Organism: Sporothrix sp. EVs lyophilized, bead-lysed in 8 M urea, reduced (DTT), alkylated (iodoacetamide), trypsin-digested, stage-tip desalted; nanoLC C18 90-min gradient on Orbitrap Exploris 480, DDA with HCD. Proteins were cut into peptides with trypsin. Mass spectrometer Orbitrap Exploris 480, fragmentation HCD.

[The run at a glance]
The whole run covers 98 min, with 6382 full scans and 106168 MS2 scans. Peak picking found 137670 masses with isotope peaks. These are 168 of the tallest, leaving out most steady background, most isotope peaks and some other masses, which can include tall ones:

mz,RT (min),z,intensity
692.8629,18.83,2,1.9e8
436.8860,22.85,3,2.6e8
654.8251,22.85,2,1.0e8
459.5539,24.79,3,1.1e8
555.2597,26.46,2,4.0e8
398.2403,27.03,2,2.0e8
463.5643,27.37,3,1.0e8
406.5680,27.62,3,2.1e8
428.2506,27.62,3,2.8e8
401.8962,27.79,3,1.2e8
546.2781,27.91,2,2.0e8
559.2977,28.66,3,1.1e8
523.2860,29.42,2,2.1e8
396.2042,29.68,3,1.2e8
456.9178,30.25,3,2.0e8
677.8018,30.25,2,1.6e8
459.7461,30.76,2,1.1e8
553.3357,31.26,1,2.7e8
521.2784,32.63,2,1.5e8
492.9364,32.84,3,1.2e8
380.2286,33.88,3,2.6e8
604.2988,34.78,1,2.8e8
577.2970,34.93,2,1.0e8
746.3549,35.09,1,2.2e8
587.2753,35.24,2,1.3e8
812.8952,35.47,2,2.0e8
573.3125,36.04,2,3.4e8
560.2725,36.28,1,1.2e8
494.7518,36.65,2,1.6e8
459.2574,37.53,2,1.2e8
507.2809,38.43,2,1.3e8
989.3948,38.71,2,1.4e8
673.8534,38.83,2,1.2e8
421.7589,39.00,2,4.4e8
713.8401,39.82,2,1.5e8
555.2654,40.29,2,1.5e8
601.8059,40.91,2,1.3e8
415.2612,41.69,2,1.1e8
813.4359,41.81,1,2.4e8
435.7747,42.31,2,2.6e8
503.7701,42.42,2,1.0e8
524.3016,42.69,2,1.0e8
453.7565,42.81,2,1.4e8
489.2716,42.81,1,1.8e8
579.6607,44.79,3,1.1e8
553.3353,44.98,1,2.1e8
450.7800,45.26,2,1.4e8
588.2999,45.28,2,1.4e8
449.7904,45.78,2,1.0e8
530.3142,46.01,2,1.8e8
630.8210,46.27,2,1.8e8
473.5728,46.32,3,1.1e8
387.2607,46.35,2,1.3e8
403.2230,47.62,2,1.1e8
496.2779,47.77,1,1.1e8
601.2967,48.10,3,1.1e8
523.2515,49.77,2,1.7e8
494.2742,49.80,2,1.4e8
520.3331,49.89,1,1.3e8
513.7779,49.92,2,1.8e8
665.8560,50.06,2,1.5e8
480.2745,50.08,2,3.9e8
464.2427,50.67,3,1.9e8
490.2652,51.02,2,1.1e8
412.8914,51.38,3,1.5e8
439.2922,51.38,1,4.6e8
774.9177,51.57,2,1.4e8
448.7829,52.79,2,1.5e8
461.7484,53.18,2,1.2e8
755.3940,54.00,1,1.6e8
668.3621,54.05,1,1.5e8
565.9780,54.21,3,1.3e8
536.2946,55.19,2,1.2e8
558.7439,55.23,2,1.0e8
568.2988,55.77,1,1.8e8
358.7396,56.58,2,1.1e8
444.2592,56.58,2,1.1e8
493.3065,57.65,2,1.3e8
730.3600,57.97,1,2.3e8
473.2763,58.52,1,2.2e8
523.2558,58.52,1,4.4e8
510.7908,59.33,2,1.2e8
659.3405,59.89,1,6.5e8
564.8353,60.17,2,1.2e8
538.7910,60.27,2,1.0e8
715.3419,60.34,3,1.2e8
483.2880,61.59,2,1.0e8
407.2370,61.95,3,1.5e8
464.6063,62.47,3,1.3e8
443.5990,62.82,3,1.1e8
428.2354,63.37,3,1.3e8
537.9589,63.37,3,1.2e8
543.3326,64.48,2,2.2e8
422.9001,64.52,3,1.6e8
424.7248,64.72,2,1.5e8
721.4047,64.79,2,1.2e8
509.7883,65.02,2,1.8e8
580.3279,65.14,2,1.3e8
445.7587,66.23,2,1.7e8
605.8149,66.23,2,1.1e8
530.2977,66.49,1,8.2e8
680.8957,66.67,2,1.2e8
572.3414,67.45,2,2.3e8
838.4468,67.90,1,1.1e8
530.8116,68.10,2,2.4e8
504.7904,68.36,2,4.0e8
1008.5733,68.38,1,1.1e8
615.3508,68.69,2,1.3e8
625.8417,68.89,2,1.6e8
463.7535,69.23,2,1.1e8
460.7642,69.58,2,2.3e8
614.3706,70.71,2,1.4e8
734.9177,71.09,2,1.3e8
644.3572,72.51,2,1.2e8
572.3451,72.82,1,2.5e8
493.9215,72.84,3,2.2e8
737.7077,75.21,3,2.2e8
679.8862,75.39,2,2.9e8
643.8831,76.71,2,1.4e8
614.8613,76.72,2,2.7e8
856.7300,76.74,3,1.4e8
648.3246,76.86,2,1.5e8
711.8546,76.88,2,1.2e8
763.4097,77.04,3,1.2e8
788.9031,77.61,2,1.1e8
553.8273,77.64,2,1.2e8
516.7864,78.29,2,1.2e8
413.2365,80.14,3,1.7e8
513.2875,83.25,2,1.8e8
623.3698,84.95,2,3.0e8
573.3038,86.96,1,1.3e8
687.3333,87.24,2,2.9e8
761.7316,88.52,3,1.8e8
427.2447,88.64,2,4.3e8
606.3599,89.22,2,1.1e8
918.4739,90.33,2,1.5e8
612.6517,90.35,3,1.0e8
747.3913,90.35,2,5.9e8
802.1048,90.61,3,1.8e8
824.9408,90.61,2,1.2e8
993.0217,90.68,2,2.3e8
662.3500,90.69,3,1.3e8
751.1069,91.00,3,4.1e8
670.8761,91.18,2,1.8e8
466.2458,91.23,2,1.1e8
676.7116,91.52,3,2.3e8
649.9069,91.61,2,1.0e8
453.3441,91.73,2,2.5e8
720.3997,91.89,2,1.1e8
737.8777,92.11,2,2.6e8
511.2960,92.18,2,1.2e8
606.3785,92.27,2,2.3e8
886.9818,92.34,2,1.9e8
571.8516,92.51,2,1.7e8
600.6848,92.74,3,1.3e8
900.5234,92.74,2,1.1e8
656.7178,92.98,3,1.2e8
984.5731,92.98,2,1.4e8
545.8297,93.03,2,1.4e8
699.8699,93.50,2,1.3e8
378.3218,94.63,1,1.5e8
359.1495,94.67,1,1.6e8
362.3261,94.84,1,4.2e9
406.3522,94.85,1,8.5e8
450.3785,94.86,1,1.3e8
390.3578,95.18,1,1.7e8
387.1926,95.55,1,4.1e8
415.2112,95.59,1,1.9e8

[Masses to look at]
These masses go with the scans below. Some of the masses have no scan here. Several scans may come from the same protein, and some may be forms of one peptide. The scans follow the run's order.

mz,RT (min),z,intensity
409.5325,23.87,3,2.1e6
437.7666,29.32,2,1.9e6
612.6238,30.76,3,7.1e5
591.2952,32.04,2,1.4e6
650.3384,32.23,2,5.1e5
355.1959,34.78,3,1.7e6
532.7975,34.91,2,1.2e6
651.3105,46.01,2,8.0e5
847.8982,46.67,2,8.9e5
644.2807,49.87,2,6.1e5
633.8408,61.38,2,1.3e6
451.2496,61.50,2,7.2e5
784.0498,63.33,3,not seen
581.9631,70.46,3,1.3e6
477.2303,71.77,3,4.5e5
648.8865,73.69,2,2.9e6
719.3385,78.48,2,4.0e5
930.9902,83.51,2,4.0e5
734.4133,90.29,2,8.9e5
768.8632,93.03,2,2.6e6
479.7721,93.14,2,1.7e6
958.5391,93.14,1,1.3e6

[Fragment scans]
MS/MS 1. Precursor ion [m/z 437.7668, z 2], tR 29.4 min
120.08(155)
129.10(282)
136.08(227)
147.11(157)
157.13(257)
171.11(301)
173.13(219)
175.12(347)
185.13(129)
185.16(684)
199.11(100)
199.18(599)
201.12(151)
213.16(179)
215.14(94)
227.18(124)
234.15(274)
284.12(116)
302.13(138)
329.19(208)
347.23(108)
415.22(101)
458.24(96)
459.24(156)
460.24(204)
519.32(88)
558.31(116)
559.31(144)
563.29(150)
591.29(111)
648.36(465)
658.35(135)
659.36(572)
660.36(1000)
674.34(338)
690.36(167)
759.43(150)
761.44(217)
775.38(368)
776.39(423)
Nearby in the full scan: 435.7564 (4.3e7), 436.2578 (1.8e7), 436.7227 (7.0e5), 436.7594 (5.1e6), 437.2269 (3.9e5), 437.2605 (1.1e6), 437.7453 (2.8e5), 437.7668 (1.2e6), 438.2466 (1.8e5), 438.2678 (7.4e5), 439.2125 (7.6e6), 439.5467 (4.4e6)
Peak annotations: {"129.10": "y1-H2O", "147.11": "y1", "199.18": "a2", "201.12": "y4-NH3++", "227.18": "b2", "234.15": "y2", "284.12": "internal ETA-H2O", "302.13": "internal ETA", "347.23": "y3", "415.22": "internal IETA", "519.32": "y5", "648.36": "y6", "761.44": "y7"}
Possible peptides:
#1 IIETAISK, 99%

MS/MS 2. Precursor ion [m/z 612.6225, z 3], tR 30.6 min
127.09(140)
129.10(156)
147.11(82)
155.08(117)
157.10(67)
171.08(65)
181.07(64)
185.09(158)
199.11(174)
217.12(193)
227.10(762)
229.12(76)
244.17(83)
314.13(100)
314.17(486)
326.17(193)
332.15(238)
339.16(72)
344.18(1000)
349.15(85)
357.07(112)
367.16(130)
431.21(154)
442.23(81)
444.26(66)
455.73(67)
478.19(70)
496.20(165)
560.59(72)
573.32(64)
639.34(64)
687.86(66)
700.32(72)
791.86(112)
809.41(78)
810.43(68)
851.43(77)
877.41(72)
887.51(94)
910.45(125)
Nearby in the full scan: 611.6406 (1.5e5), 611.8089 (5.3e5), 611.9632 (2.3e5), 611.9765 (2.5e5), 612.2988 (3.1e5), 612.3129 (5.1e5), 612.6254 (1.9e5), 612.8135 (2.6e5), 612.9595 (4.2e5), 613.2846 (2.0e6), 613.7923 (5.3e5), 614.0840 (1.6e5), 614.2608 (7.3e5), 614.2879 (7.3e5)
Peak annotations: {"129.10": "y1-H2O", "147.11": "y1", "171.08": "b2-H2O"}
Possible peptides:
#1 STSGIYGNFGQANYSAAK, 55%

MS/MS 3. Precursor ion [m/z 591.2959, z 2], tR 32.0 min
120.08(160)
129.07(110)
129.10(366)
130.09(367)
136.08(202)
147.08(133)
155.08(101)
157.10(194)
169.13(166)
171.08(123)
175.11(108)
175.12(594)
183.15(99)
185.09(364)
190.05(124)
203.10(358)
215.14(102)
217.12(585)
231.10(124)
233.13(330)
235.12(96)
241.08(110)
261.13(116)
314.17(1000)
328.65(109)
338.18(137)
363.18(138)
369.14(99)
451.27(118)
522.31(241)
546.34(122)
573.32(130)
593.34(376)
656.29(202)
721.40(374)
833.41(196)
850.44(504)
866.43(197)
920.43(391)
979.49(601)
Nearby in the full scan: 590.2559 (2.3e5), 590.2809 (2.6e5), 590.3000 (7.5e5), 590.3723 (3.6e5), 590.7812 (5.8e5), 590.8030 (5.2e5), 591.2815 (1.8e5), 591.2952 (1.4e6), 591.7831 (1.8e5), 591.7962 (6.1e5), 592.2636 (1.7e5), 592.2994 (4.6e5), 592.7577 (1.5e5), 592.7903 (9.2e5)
Peak annotations: {"136.08": "Y immonium", "175.11": "a2", "175.12": "y1", "185.09": "b2-H2O", "203.10": "b2", "231.10": "internal TE", "338.18": "y2", "451.27": "y3", "522.31": "y4", "593.34": "y5", "721.40": "y6", "833.41": "y7-NH3", "850.44": "y7", "979.49": "y8"}
Possible peptides:
#1 TTEEQAALYR, 99%

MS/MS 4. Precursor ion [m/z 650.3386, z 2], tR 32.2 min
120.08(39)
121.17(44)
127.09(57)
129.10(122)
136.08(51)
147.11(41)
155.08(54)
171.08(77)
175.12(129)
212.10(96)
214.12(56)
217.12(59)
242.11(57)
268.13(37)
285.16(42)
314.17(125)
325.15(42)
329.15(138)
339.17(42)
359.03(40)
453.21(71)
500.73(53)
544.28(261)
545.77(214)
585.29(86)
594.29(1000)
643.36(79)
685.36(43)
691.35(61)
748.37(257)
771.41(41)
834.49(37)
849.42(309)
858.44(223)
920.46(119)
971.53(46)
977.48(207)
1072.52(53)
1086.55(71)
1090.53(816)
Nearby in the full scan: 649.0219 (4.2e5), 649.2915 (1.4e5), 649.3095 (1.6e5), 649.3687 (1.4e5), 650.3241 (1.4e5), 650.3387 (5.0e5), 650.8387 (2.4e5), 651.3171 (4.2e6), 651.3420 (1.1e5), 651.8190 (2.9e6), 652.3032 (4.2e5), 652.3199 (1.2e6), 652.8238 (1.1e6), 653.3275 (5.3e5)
Peak annotations: {"175.12": "y1", "214.12": "b2", "329.15": "b3", "643.36": "y6", "771.41": "y7", "858.44": "y8", "971.53": "y9", "1086.55": "y10"}
Possible peptides:
#1 VNDISQGSNPIR, 90%

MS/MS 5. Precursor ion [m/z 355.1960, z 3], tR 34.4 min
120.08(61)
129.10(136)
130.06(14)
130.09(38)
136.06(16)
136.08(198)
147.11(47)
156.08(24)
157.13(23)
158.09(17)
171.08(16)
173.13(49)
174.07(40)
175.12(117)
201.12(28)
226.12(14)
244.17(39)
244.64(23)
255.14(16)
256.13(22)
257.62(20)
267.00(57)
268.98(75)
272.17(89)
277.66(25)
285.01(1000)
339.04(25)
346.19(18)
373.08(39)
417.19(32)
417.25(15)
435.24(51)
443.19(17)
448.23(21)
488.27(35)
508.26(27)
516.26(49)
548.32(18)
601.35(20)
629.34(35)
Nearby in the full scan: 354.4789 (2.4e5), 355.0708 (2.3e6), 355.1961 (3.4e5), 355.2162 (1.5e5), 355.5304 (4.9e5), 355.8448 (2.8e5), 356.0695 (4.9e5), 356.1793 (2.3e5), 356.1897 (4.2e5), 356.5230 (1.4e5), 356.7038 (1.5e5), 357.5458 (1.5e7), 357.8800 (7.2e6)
Peak annotations: {"136.06": "b2-NH3++", "136.08": "Y immonium", "158.09": "y1-NH3", "175.12": "y1", "255.14": "y2-NH3", "272.17": "y2", "417.19": "b3", "435.24": "y3", "516.26": "b4", "548.32": "y4", "601.35": "a5", "629.34": "b5"}
Possible peptides:
#1 MREVLYPR, 99%

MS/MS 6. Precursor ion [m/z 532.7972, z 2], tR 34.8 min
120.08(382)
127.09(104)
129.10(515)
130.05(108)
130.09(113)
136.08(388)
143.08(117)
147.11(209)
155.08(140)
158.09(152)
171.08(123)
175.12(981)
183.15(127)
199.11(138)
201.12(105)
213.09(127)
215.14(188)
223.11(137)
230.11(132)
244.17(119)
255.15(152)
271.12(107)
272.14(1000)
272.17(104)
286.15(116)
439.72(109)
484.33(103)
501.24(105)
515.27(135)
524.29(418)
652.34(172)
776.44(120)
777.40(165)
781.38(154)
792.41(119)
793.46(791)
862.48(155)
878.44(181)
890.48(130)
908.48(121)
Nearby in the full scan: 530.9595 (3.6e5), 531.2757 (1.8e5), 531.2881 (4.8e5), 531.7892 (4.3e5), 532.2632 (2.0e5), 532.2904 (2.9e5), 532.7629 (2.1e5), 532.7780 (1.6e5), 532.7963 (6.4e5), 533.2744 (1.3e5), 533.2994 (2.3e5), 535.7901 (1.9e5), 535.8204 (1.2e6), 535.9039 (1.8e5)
Peak annotations: {"136.08": "Y immonium", "158.09": "y1-NH3", "175.12": "y1", "255.15": "y2-NH3", "271.12": "b2-NH3", "272.17": "y2", "776.44": "y6", "792.41": "b6"}
Possible peptides:
#1 MREVLYPR isolated at M+1, 45%
#2 RSGLEAYLR, 10%

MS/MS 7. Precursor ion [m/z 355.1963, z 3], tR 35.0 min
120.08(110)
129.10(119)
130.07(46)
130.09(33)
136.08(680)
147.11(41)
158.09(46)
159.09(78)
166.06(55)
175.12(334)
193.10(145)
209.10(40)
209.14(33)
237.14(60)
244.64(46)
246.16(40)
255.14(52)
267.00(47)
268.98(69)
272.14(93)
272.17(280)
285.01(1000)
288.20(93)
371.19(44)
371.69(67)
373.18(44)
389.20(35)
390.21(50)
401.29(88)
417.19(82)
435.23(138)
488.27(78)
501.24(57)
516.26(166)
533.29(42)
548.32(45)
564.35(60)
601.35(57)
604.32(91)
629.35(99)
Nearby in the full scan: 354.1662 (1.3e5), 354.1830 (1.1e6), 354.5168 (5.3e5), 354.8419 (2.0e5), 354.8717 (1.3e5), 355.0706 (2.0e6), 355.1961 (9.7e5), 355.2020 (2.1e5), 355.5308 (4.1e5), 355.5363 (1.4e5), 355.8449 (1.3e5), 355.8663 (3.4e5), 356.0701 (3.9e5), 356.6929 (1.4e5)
The same precursor as scan 5. Shared peaks include that scan's b3, b4, b5, y1, y2, y3 and y4.
Peak annotations: {"136.08": "Y immonium", "158.09": "y1-NH3", "175.12": "y1", "255.14": "y2-NH3", "272.17": "y2", "389.20": "a3", "417.19": "b3", "435.23": "y3", "488.27": "a4", "516.26": "b4", "548.32": "y4", "601.35": "a5", "629.35": "b5"}
Possible peptides:
#1 MREVLYPR, 99%

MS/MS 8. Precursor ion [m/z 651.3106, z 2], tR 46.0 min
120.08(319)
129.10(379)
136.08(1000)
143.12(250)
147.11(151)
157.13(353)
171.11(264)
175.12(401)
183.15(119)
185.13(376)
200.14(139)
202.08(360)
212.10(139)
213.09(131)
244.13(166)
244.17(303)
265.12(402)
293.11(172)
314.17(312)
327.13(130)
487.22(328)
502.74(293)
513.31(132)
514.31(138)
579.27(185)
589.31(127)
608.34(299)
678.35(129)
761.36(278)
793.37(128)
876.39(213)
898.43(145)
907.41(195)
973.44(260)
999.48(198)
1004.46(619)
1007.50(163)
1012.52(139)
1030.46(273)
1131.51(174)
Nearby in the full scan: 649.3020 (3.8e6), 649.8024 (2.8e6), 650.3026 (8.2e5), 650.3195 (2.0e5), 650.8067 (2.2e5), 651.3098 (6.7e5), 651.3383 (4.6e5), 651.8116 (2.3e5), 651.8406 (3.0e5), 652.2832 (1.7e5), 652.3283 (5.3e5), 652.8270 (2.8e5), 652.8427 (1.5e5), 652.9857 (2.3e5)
Peak annotations: {"143.12": "a2", "171.11": "b2", "175.12": "y1", "244.17": "a3", "327.13": "internal GPDG", "487.22": "y8++", "589.31": "y4", "761.36": "y6", "876.39": "y7", "973.44": "y8", "1030.46": "y9", "1131.51": "y10"}
Possible peptides:
#1 VATGPDGDEVWR, 99%

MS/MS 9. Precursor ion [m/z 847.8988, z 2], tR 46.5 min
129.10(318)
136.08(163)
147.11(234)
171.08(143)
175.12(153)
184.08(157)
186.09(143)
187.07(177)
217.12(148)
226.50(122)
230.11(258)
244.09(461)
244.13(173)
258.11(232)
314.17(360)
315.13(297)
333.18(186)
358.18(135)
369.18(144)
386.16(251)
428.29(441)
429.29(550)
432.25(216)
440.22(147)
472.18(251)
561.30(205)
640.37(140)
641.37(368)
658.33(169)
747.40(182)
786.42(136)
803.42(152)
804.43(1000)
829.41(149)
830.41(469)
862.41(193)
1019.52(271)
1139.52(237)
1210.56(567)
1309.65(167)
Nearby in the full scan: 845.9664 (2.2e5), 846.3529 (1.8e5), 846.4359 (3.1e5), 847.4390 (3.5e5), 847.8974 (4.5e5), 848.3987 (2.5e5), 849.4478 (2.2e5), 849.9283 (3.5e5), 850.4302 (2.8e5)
Peak annotations: {"129.10": "y1-H2O", "136.08": "Y immonium", "147.11": "y1", "186.09": "b3", "244.09": "internal GGE", "258.11": "internal GEA", "315.13": "b4", "333.18": "y3", "358.18": "a5", "386.16": "b5", "432.25": "y4", "561.30": "y5", "747.40": "y7", "862.41": "y8", "1139.52": "y10", "1210.56": "y11", "1309.65": "y12"}
Possible peptides:
#1 AGGEAVANYDSVEVGEK, 99%

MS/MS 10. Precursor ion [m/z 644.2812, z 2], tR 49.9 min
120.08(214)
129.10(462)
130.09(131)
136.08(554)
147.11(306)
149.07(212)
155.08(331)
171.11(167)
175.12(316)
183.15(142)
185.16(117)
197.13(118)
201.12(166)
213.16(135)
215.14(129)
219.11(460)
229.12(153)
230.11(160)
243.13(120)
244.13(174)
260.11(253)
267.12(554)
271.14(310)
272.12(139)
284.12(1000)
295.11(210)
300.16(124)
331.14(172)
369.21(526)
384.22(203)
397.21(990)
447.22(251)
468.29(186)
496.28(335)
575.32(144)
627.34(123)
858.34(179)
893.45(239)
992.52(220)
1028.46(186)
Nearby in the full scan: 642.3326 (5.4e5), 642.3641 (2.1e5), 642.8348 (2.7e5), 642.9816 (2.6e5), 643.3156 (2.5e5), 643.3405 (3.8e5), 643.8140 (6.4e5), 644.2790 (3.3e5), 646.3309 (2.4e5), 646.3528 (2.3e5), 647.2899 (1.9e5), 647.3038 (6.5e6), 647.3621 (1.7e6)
Peak annotations: {"120.08": "F immonium", "129.10": "y1-H2O", "130.09": "y1-NH3", "147.11": "y1", "201.12": "y2-NH3", "260.11": "b2", "331.14": "b3", "858.34": "y7", "1028.46": "y9"}
Possible peptides:
#1 MQAVMDSC[+57.0215]FAK, 90%

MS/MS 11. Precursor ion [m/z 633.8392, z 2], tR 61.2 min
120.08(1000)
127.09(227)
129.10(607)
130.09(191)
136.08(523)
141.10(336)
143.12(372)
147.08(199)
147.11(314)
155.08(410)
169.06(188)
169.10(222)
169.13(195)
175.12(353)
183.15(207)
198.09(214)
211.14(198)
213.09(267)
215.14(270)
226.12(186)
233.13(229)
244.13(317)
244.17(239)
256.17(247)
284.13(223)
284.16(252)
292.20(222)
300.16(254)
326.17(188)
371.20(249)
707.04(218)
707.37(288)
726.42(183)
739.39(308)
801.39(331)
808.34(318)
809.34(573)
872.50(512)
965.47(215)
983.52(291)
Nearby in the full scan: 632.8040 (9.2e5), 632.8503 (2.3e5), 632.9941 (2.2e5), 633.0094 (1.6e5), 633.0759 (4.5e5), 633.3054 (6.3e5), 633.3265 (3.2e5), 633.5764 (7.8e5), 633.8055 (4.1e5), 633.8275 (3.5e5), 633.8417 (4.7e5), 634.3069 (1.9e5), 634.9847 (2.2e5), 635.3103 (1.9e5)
Peak annotations: {"129.10": "y1-H2O", "130.09": "y1-NH3", "147.11": "y1", "256.17": "a3", "284.16": "b3", "371.20": "y3", "726.42": "y6", "983.52": "y8"}
Possible peptides:
#1 [+42.0106]-AGIEQLEIHSK, 90%

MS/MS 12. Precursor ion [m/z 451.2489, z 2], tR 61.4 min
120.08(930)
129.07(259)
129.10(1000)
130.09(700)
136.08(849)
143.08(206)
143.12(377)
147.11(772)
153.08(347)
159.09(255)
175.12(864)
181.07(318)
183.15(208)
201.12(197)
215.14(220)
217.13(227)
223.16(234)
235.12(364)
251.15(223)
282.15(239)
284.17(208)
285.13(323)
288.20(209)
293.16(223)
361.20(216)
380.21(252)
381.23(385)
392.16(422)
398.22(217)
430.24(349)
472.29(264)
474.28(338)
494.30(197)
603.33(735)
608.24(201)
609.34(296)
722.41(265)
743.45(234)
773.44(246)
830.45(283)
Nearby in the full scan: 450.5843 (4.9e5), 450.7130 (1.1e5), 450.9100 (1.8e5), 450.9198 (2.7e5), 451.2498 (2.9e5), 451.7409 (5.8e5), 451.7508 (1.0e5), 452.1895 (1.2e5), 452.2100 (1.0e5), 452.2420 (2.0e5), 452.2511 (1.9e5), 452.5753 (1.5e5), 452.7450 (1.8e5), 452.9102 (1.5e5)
Peak annotations: {"129.07": "b2", "159.09": "W immonium", "175.12": "y1", "293.16": "y4-H2O++", "361.20": "y2", "474.28": "y3", "603.33": "y4", "773.44": "y6", "830.45": "y7"}
Possible peptides:
#1 AGGLEIWR, 99%

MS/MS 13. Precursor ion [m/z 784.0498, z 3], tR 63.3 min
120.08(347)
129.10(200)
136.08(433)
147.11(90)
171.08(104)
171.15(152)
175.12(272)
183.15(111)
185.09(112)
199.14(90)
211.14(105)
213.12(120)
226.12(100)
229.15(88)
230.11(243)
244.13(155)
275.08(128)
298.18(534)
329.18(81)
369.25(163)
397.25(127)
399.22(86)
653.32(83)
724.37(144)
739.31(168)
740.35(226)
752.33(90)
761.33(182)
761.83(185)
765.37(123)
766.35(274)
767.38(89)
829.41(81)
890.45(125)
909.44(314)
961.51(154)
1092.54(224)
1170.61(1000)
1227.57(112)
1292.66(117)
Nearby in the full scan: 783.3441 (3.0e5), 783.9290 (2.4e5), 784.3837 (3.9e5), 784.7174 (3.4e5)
Peak annotations: {"120.08": "F immonium", "129.10": "y1-H2O", "136.08": "Y immonium", "147.11": "y1", "171.15": "a2", "199.14": "b2", "230.11": "internal SAA", "653.32": "y6", "724.37": "y7", "829.41": "b9-H2O", "909.44": "y9", "1227.57": "y12"}
Possible peptides:
#1 VVNTTSTSGIYGNFGQANYSAAK, 90%

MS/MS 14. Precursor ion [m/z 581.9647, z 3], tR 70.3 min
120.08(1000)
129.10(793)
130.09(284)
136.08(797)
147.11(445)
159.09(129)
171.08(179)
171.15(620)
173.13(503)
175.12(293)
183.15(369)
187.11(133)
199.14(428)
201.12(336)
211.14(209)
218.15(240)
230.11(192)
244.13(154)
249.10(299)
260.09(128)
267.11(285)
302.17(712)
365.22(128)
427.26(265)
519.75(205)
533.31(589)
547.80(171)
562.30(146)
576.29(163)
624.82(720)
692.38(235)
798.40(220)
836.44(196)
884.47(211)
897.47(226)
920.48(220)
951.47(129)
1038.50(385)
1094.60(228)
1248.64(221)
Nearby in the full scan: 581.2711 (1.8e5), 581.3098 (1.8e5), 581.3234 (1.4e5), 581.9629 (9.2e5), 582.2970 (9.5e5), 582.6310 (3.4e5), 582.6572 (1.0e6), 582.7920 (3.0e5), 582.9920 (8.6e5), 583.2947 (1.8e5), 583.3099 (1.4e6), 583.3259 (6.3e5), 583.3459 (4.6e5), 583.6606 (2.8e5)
Peak annotations: {"120.08": "F immonium", "129.10": "y1-H2O", "130.09": "y1-NH3", "136.08": "Y immonium", "147.11": "y1", "173.13": "a2", "201.12": "b2", "218.15": "y2", "260.09": "internal SGD", "365.22": "y3", "533.31": "y5", "547.80": "y10++", "562.30": "internal PLHVD", "576.29": "precursor-NH3+++", "884.47": "y8", "1094.60": "y10"}
Possible peptides:
#1 LSGDYNPLHVDPAFAK, 90%

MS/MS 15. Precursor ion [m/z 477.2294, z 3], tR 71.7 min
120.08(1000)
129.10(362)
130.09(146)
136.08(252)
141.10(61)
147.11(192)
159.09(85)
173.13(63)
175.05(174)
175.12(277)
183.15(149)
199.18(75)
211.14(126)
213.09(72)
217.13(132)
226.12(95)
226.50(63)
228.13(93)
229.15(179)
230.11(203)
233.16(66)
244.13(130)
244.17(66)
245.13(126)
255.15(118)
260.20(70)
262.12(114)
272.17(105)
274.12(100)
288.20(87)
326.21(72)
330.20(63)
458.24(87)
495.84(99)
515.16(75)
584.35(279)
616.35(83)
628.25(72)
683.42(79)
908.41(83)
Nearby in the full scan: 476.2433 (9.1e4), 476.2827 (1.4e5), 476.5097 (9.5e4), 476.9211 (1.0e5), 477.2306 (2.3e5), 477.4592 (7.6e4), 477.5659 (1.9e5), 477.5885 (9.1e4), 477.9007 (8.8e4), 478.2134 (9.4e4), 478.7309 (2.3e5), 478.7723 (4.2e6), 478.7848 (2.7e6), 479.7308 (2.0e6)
Peak annotations: {"120.08": "F immonium", "129.10": "y1-H2O", "130.09": "y1-NH3", "147.11": "y1", "262.12": "b2", "458.24": "y4", "908.41": "y8"}
Possible peptides:
#1 FNFLSTDFSHSK, 90%

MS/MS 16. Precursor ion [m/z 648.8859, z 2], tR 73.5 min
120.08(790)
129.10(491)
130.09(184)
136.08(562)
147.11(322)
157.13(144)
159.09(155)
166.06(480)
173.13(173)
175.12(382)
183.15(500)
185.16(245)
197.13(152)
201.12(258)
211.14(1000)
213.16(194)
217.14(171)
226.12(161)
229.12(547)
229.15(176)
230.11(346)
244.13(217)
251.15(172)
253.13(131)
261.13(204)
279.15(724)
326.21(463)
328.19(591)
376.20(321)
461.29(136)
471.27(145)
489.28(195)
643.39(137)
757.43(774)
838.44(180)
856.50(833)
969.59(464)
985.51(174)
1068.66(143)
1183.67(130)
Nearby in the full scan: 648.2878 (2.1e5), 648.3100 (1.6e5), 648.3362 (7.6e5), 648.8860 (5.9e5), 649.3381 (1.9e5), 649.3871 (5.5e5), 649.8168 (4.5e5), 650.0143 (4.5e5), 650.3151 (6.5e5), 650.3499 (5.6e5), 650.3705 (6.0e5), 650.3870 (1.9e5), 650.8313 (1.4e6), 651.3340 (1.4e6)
Peak annotations: {"175.12": "y1", "201.12": "a2", "229.12": "b2", "328.19": "b3", "643.39": "y6", "757.43": "y7", "856.50": "y8", "969.59": "y9", "1068.66": "y10", "1183.67": "y11"}
Possible peptides:
#1 IDVLVNNAGILR, 99%

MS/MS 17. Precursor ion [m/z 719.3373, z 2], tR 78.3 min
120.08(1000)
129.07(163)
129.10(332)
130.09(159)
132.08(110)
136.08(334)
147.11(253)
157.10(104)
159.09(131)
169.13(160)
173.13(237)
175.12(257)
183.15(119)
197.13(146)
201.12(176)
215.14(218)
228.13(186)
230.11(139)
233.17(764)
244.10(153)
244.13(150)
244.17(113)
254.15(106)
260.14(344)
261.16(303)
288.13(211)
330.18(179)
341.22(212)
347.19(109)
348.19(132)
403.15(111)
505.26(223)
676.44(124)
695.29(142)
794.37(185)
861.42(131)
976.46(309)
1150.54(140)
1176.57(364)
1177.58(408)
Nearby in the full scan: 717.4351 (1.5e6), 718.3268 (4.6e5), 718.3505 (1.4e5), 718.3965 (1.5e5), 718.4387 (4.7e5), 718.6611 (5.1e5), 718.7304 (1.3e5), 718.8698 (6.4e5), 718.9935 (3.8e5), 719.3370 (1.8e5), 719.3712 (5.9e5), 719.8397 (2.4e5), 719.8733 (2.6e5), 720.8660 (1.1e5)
Peak annotations: {"120.08": "F immonium", "129.10": "y1-H2O", "130.09": "y1-NH3", "147.11": "y1", "159.09": "W immonium", "260.14": "a2", "288.13": "b2", "695.29": "y6", "794.37": "y7", "1150.54": "y10"}
Possible peptides:
#1 TWDQIVDFDNGK, 90%
Likely co-fragmented peptide: IFSIDDLQSAAEK, 2+, precursor 718.87. Ions: b2 261.16, y3 347.19, b3 348.19, y5 505.26, y8 861.42, y9 976.46, y11 1176.57

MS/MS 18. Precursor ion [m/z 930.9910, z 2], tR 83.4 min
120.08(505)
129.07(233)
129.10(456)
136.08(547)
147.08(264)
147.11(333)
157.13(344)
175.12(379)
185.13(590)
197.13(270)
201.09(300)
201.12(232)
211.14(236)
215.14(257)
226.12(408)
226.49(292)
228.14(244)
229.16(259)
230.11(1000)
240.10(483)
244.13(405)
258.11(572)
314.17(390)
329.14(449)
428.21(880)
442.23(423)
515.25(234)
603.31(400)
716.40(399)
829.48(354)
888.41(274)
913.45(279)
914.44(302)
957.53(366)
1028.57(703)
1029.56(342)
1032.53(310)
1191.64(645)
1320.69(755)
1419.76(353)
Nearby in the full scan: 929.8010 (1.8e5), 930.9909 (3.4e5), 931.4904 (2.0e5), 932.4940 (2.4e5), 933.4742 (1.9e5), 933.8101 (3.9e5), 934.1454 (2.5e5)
Peak annotations: {"129.10": "y1-H2O", "136.08": "Y immonium", "147.11": "y1", "201.12": "y2-NH3", "314.17": "b3", "428.21": "internal LNEA", "442.23": "b4", "603.31": "y6", "716.40": "y7", "829.48": "y8", "957.53": "y9", "1028.57": "y10", "1191.64": "y11", "1320.69": "y12", "1419.76": "y13"}
Possible peptides:
#1 VAE[+14.0157]QVEYAQLLNEAAAK, 45%

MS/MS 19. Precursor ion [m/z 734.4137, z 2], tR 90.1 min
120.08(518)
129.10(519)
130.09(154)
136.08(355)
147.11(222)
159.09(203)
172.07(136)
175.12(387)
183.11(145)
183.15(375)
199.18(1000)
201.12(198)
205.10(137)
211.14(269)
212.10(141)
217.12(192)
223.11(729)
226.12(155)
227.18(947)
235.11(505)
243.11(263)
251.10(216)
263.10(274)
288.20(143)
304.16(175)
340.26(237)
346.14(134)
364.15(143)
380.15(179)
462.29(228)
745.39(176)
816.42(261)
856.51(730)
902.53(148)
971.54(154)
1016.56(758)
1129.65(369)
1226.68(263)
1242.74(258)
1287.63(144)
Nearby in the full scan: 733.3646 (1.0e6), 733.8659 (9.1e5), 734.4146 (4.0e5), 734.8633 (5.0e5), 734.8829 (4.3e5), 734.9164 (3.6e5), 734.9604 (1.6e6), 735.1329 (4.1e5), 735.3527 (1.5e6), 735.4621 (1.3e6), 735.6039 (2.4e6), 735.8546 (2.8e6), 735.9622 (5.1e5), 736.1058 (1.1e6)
Peak annotations: {"175.12": "y1", "304.16": "y2", "745.39": "y7", "816.42": "y8", "1226.68": "y12"}
Possible peptides:
#1 GAIPLSLAAIAADER, 90%

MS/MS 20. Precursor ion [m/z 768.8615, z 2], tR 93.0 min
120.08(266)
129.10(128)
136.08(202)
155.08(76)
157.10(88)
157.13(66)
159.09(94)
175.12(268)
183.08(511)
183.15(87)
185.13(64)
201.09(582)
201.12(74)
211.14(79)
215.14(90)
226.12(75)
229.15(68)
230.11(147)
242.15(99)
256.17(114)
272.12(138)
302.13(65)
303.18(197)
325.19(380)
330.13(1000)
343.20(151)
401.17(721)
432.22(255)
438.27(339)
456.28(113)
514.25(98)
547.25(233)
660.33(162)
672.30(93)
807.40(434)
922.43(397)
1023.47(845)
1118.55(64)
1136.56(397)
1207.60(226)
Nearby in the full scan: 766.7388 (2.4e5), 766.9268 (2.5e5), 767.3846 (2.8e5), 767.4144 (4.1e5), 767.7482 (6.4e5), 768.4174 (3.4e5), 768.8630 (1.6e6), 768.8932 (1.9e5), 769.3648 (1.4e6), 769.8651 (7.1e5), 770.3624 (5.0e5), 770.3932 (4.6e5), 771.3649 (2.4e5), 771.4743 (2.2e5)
Peak annotations: {"120.08": "F immonium", "157.13": "internal AL-CO", "175.12": "y1", "183.08": "b2-H2O", "185.13": "internal AL", "201.09": "b2", "215.14": "internal LT", "272.12": "internal AEA", "302.13": "a3", "303.18": "y2", "330.13": "b3", "401.17": "b4", "432.22": "y3", "514.25": "b5", "547.25": "y4", "660.33": "y5", "807.40": "y6", "922.43": "y7", "1023.47": "y8", "1118.55": "y9-H2O", "1136.56": "y9", "1207.60": "y10"}
Possible peptides:
#1 [+42.0106]-SAEALTDFLDEQR, 99%

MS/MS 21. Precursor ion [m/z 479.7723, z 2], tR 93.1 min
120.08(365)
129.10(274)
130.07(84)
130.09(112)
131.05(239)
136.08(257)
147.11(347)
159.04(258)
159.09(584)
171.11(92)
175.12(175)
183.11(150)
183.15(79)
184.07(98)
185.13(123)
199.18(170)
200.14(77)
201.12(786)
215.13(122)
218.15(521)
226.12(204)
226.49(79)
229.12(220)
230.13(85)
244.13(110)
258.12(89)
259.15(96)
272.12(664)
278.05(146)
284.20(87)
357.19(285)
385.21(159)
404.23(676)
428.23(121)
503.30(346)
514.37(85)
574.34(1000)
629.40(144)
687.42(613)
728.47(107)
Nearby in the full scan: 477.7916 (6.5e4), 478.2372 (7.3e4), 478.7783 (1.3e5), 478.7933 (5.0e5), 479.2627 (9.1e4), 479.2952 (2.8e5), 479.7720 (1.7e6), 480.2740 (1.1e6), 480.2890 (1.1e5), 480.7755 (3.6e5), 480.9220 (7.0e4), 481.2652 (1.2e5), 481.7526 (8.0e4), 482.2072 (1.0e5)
Peak annotations: {"129.10": "y1-H2O", "130.09": "y1-NH3", "131.05": "a1", "147.11": "y1", "159.04": "b1", "159.09": "W immonium", "171.11": "internal AV", "185.13": "internal LA", "200.14": "y2-H2O", "201.12": "y2-NH3", "218.15": "y2", "230.13": "internal WA-CO", "244.13": "a2", "258.12": "internal WA", "272.12": "b2", "284.20": "internal LAV", "357.19": "internal AVW", "385.21": "b3", "404.23": "y3", "428.23": "internal AVWA", "503.30": "y4", "574.34": "y5", "687.42": "y6"}
Possible peptides:
#1 [+43.0058]-DLLAVWAK, 90%

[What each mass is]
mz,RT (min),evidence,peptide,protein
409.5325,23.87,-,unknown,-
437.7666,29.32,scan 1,IIETAISK,Bifunctional hydroxyacyl-CoA dehydrogenase/enoyl-CoA hydratase fox2 (A0ABP0CNH8)
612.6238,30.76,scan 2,STSGIYGNFGQANYSAAK (uncertain),"Bifunctional hydroxyacyl-CoA dehydrogenase/enoyl-CoA hydratase fox2 (A0ABP0CNH8), if the peptide is right"
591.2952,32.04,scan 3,TTEEQAALYR,Bifunctional hydroxyacyl-CoA dehydrogenase/enoyl-CoA hydratase fox2 (A0ABP0CNH8)
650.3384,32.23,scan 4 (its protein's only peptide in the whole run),VNDISQGSNPIR,C2 domain protein (A0ABP0CM93) (rests on one peptide)
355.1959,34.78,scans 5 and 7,MREVLYPR,Protein YIP (A0ABP0CV48)
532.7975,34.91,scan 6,MREVLYPR isolated at M+1 (only a guess),"Protein YIP (A0ABP0CV48), if the peptide is right"
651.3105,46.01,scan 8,VATGPDGDEVWR,OSH3
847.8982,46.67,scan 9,AGGEAVANYDSVEVGEK,Bifunctional hydroxyacyl-CoA dehydrogenase/enoyl-CoA hydratase fox2 (A0ABP0CNH8)
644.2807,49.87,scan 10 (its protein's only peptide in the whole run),MQAVMDSC[+57.0215]FAK,TIM22 (rests on one peptide)
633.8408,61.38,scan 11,[+42.0106]-AGIEQLEIHSK,OSH3
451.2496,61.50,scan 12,AGGLEIWR,OSH3
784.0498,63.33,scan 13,VVNTTSTSGIYGNFGQANYSAAK,Bifunctional hydroxyacyl-CoA dehydrogenase/enoyl-CoA hydratase fox2 (A0ABP0CNH8)
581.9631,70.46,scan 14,LSGDYNPLHVDPAFAK,Bifunctional hydroxyacyl-CoA dehydrogenase/enoyl-CoA hydratase fox2 (A0ABP0CNH8)
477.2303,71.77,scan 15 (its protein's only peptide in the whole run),FNFLSTDFSHSK,Grh/CP2 DB domain-containing protein (A0ABP0BC00) (rests on one peptide)
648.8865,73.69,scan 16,IDVLVNNAGILR,Bifunctional hydroxyacyl-CoA dehydrogenase/enoyl-CoA hydratase fox2 (A0ABP0CNH8)
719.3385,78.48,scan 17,TWDQIVDFDNGK,Bifunctional hydroxyacyl-CoA dehydrogenase/enoyl-CoA hydratase fox2 (A0ABP0CNH8)
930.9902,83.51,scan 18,VAE[+14.0157]QVEYAQLLNEAAAK (only a guess),"OSH3, if the peptide is right"
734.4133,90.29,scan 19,GAIPLSLAAIAADER,OSH3
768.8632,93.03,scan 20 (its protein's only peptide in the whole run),[+42.0106]-SAEALTDFLDEQR,RPN9 (rests on one peptide)
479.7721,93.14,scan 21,[+43.0058]-DLLAVWAK,Protein YIP (A0ABP0CV48)
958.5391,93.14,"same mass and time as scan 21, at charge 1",[+43.0058]-DLLAVWAK,Protein YIP (A0ABP0CV48)

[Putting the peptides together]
- Scans 1, 3, 9, 13, 14, 16 and 17: 7 peptides of Bifunctional hydroxyacyl-CoA dehydrogenase/enoyl-CoA hydratase fox2 (FOX2_2, A0ABP0CNH8, Sporothrix eucalyptigena). These scans cover residues 66-90, 94-105, 443-465, 570-581 and 796-821 of its 911 residues. Scan 2 may belong here too.
- Scans 5, 7 and 21: 2 peptides of Protein YIP (SEUCBS140593_009157, A0ABP0CV48, Sporothrix eucalyptigena). These scans cover residues 102-117 of its 321 residues. Scan 6 may belong here too.
- Scans 8, 11, 12 and 19: 4 peptides of Oxysterol-binding protein 3 (OSH3, A0ABP0CXM1, Sporothrix eucalyptigena). These scans cover residues 2-12, 300-314, 930-937 and 1024-1035 of its 1067 residues. Scan 18 may belong here too.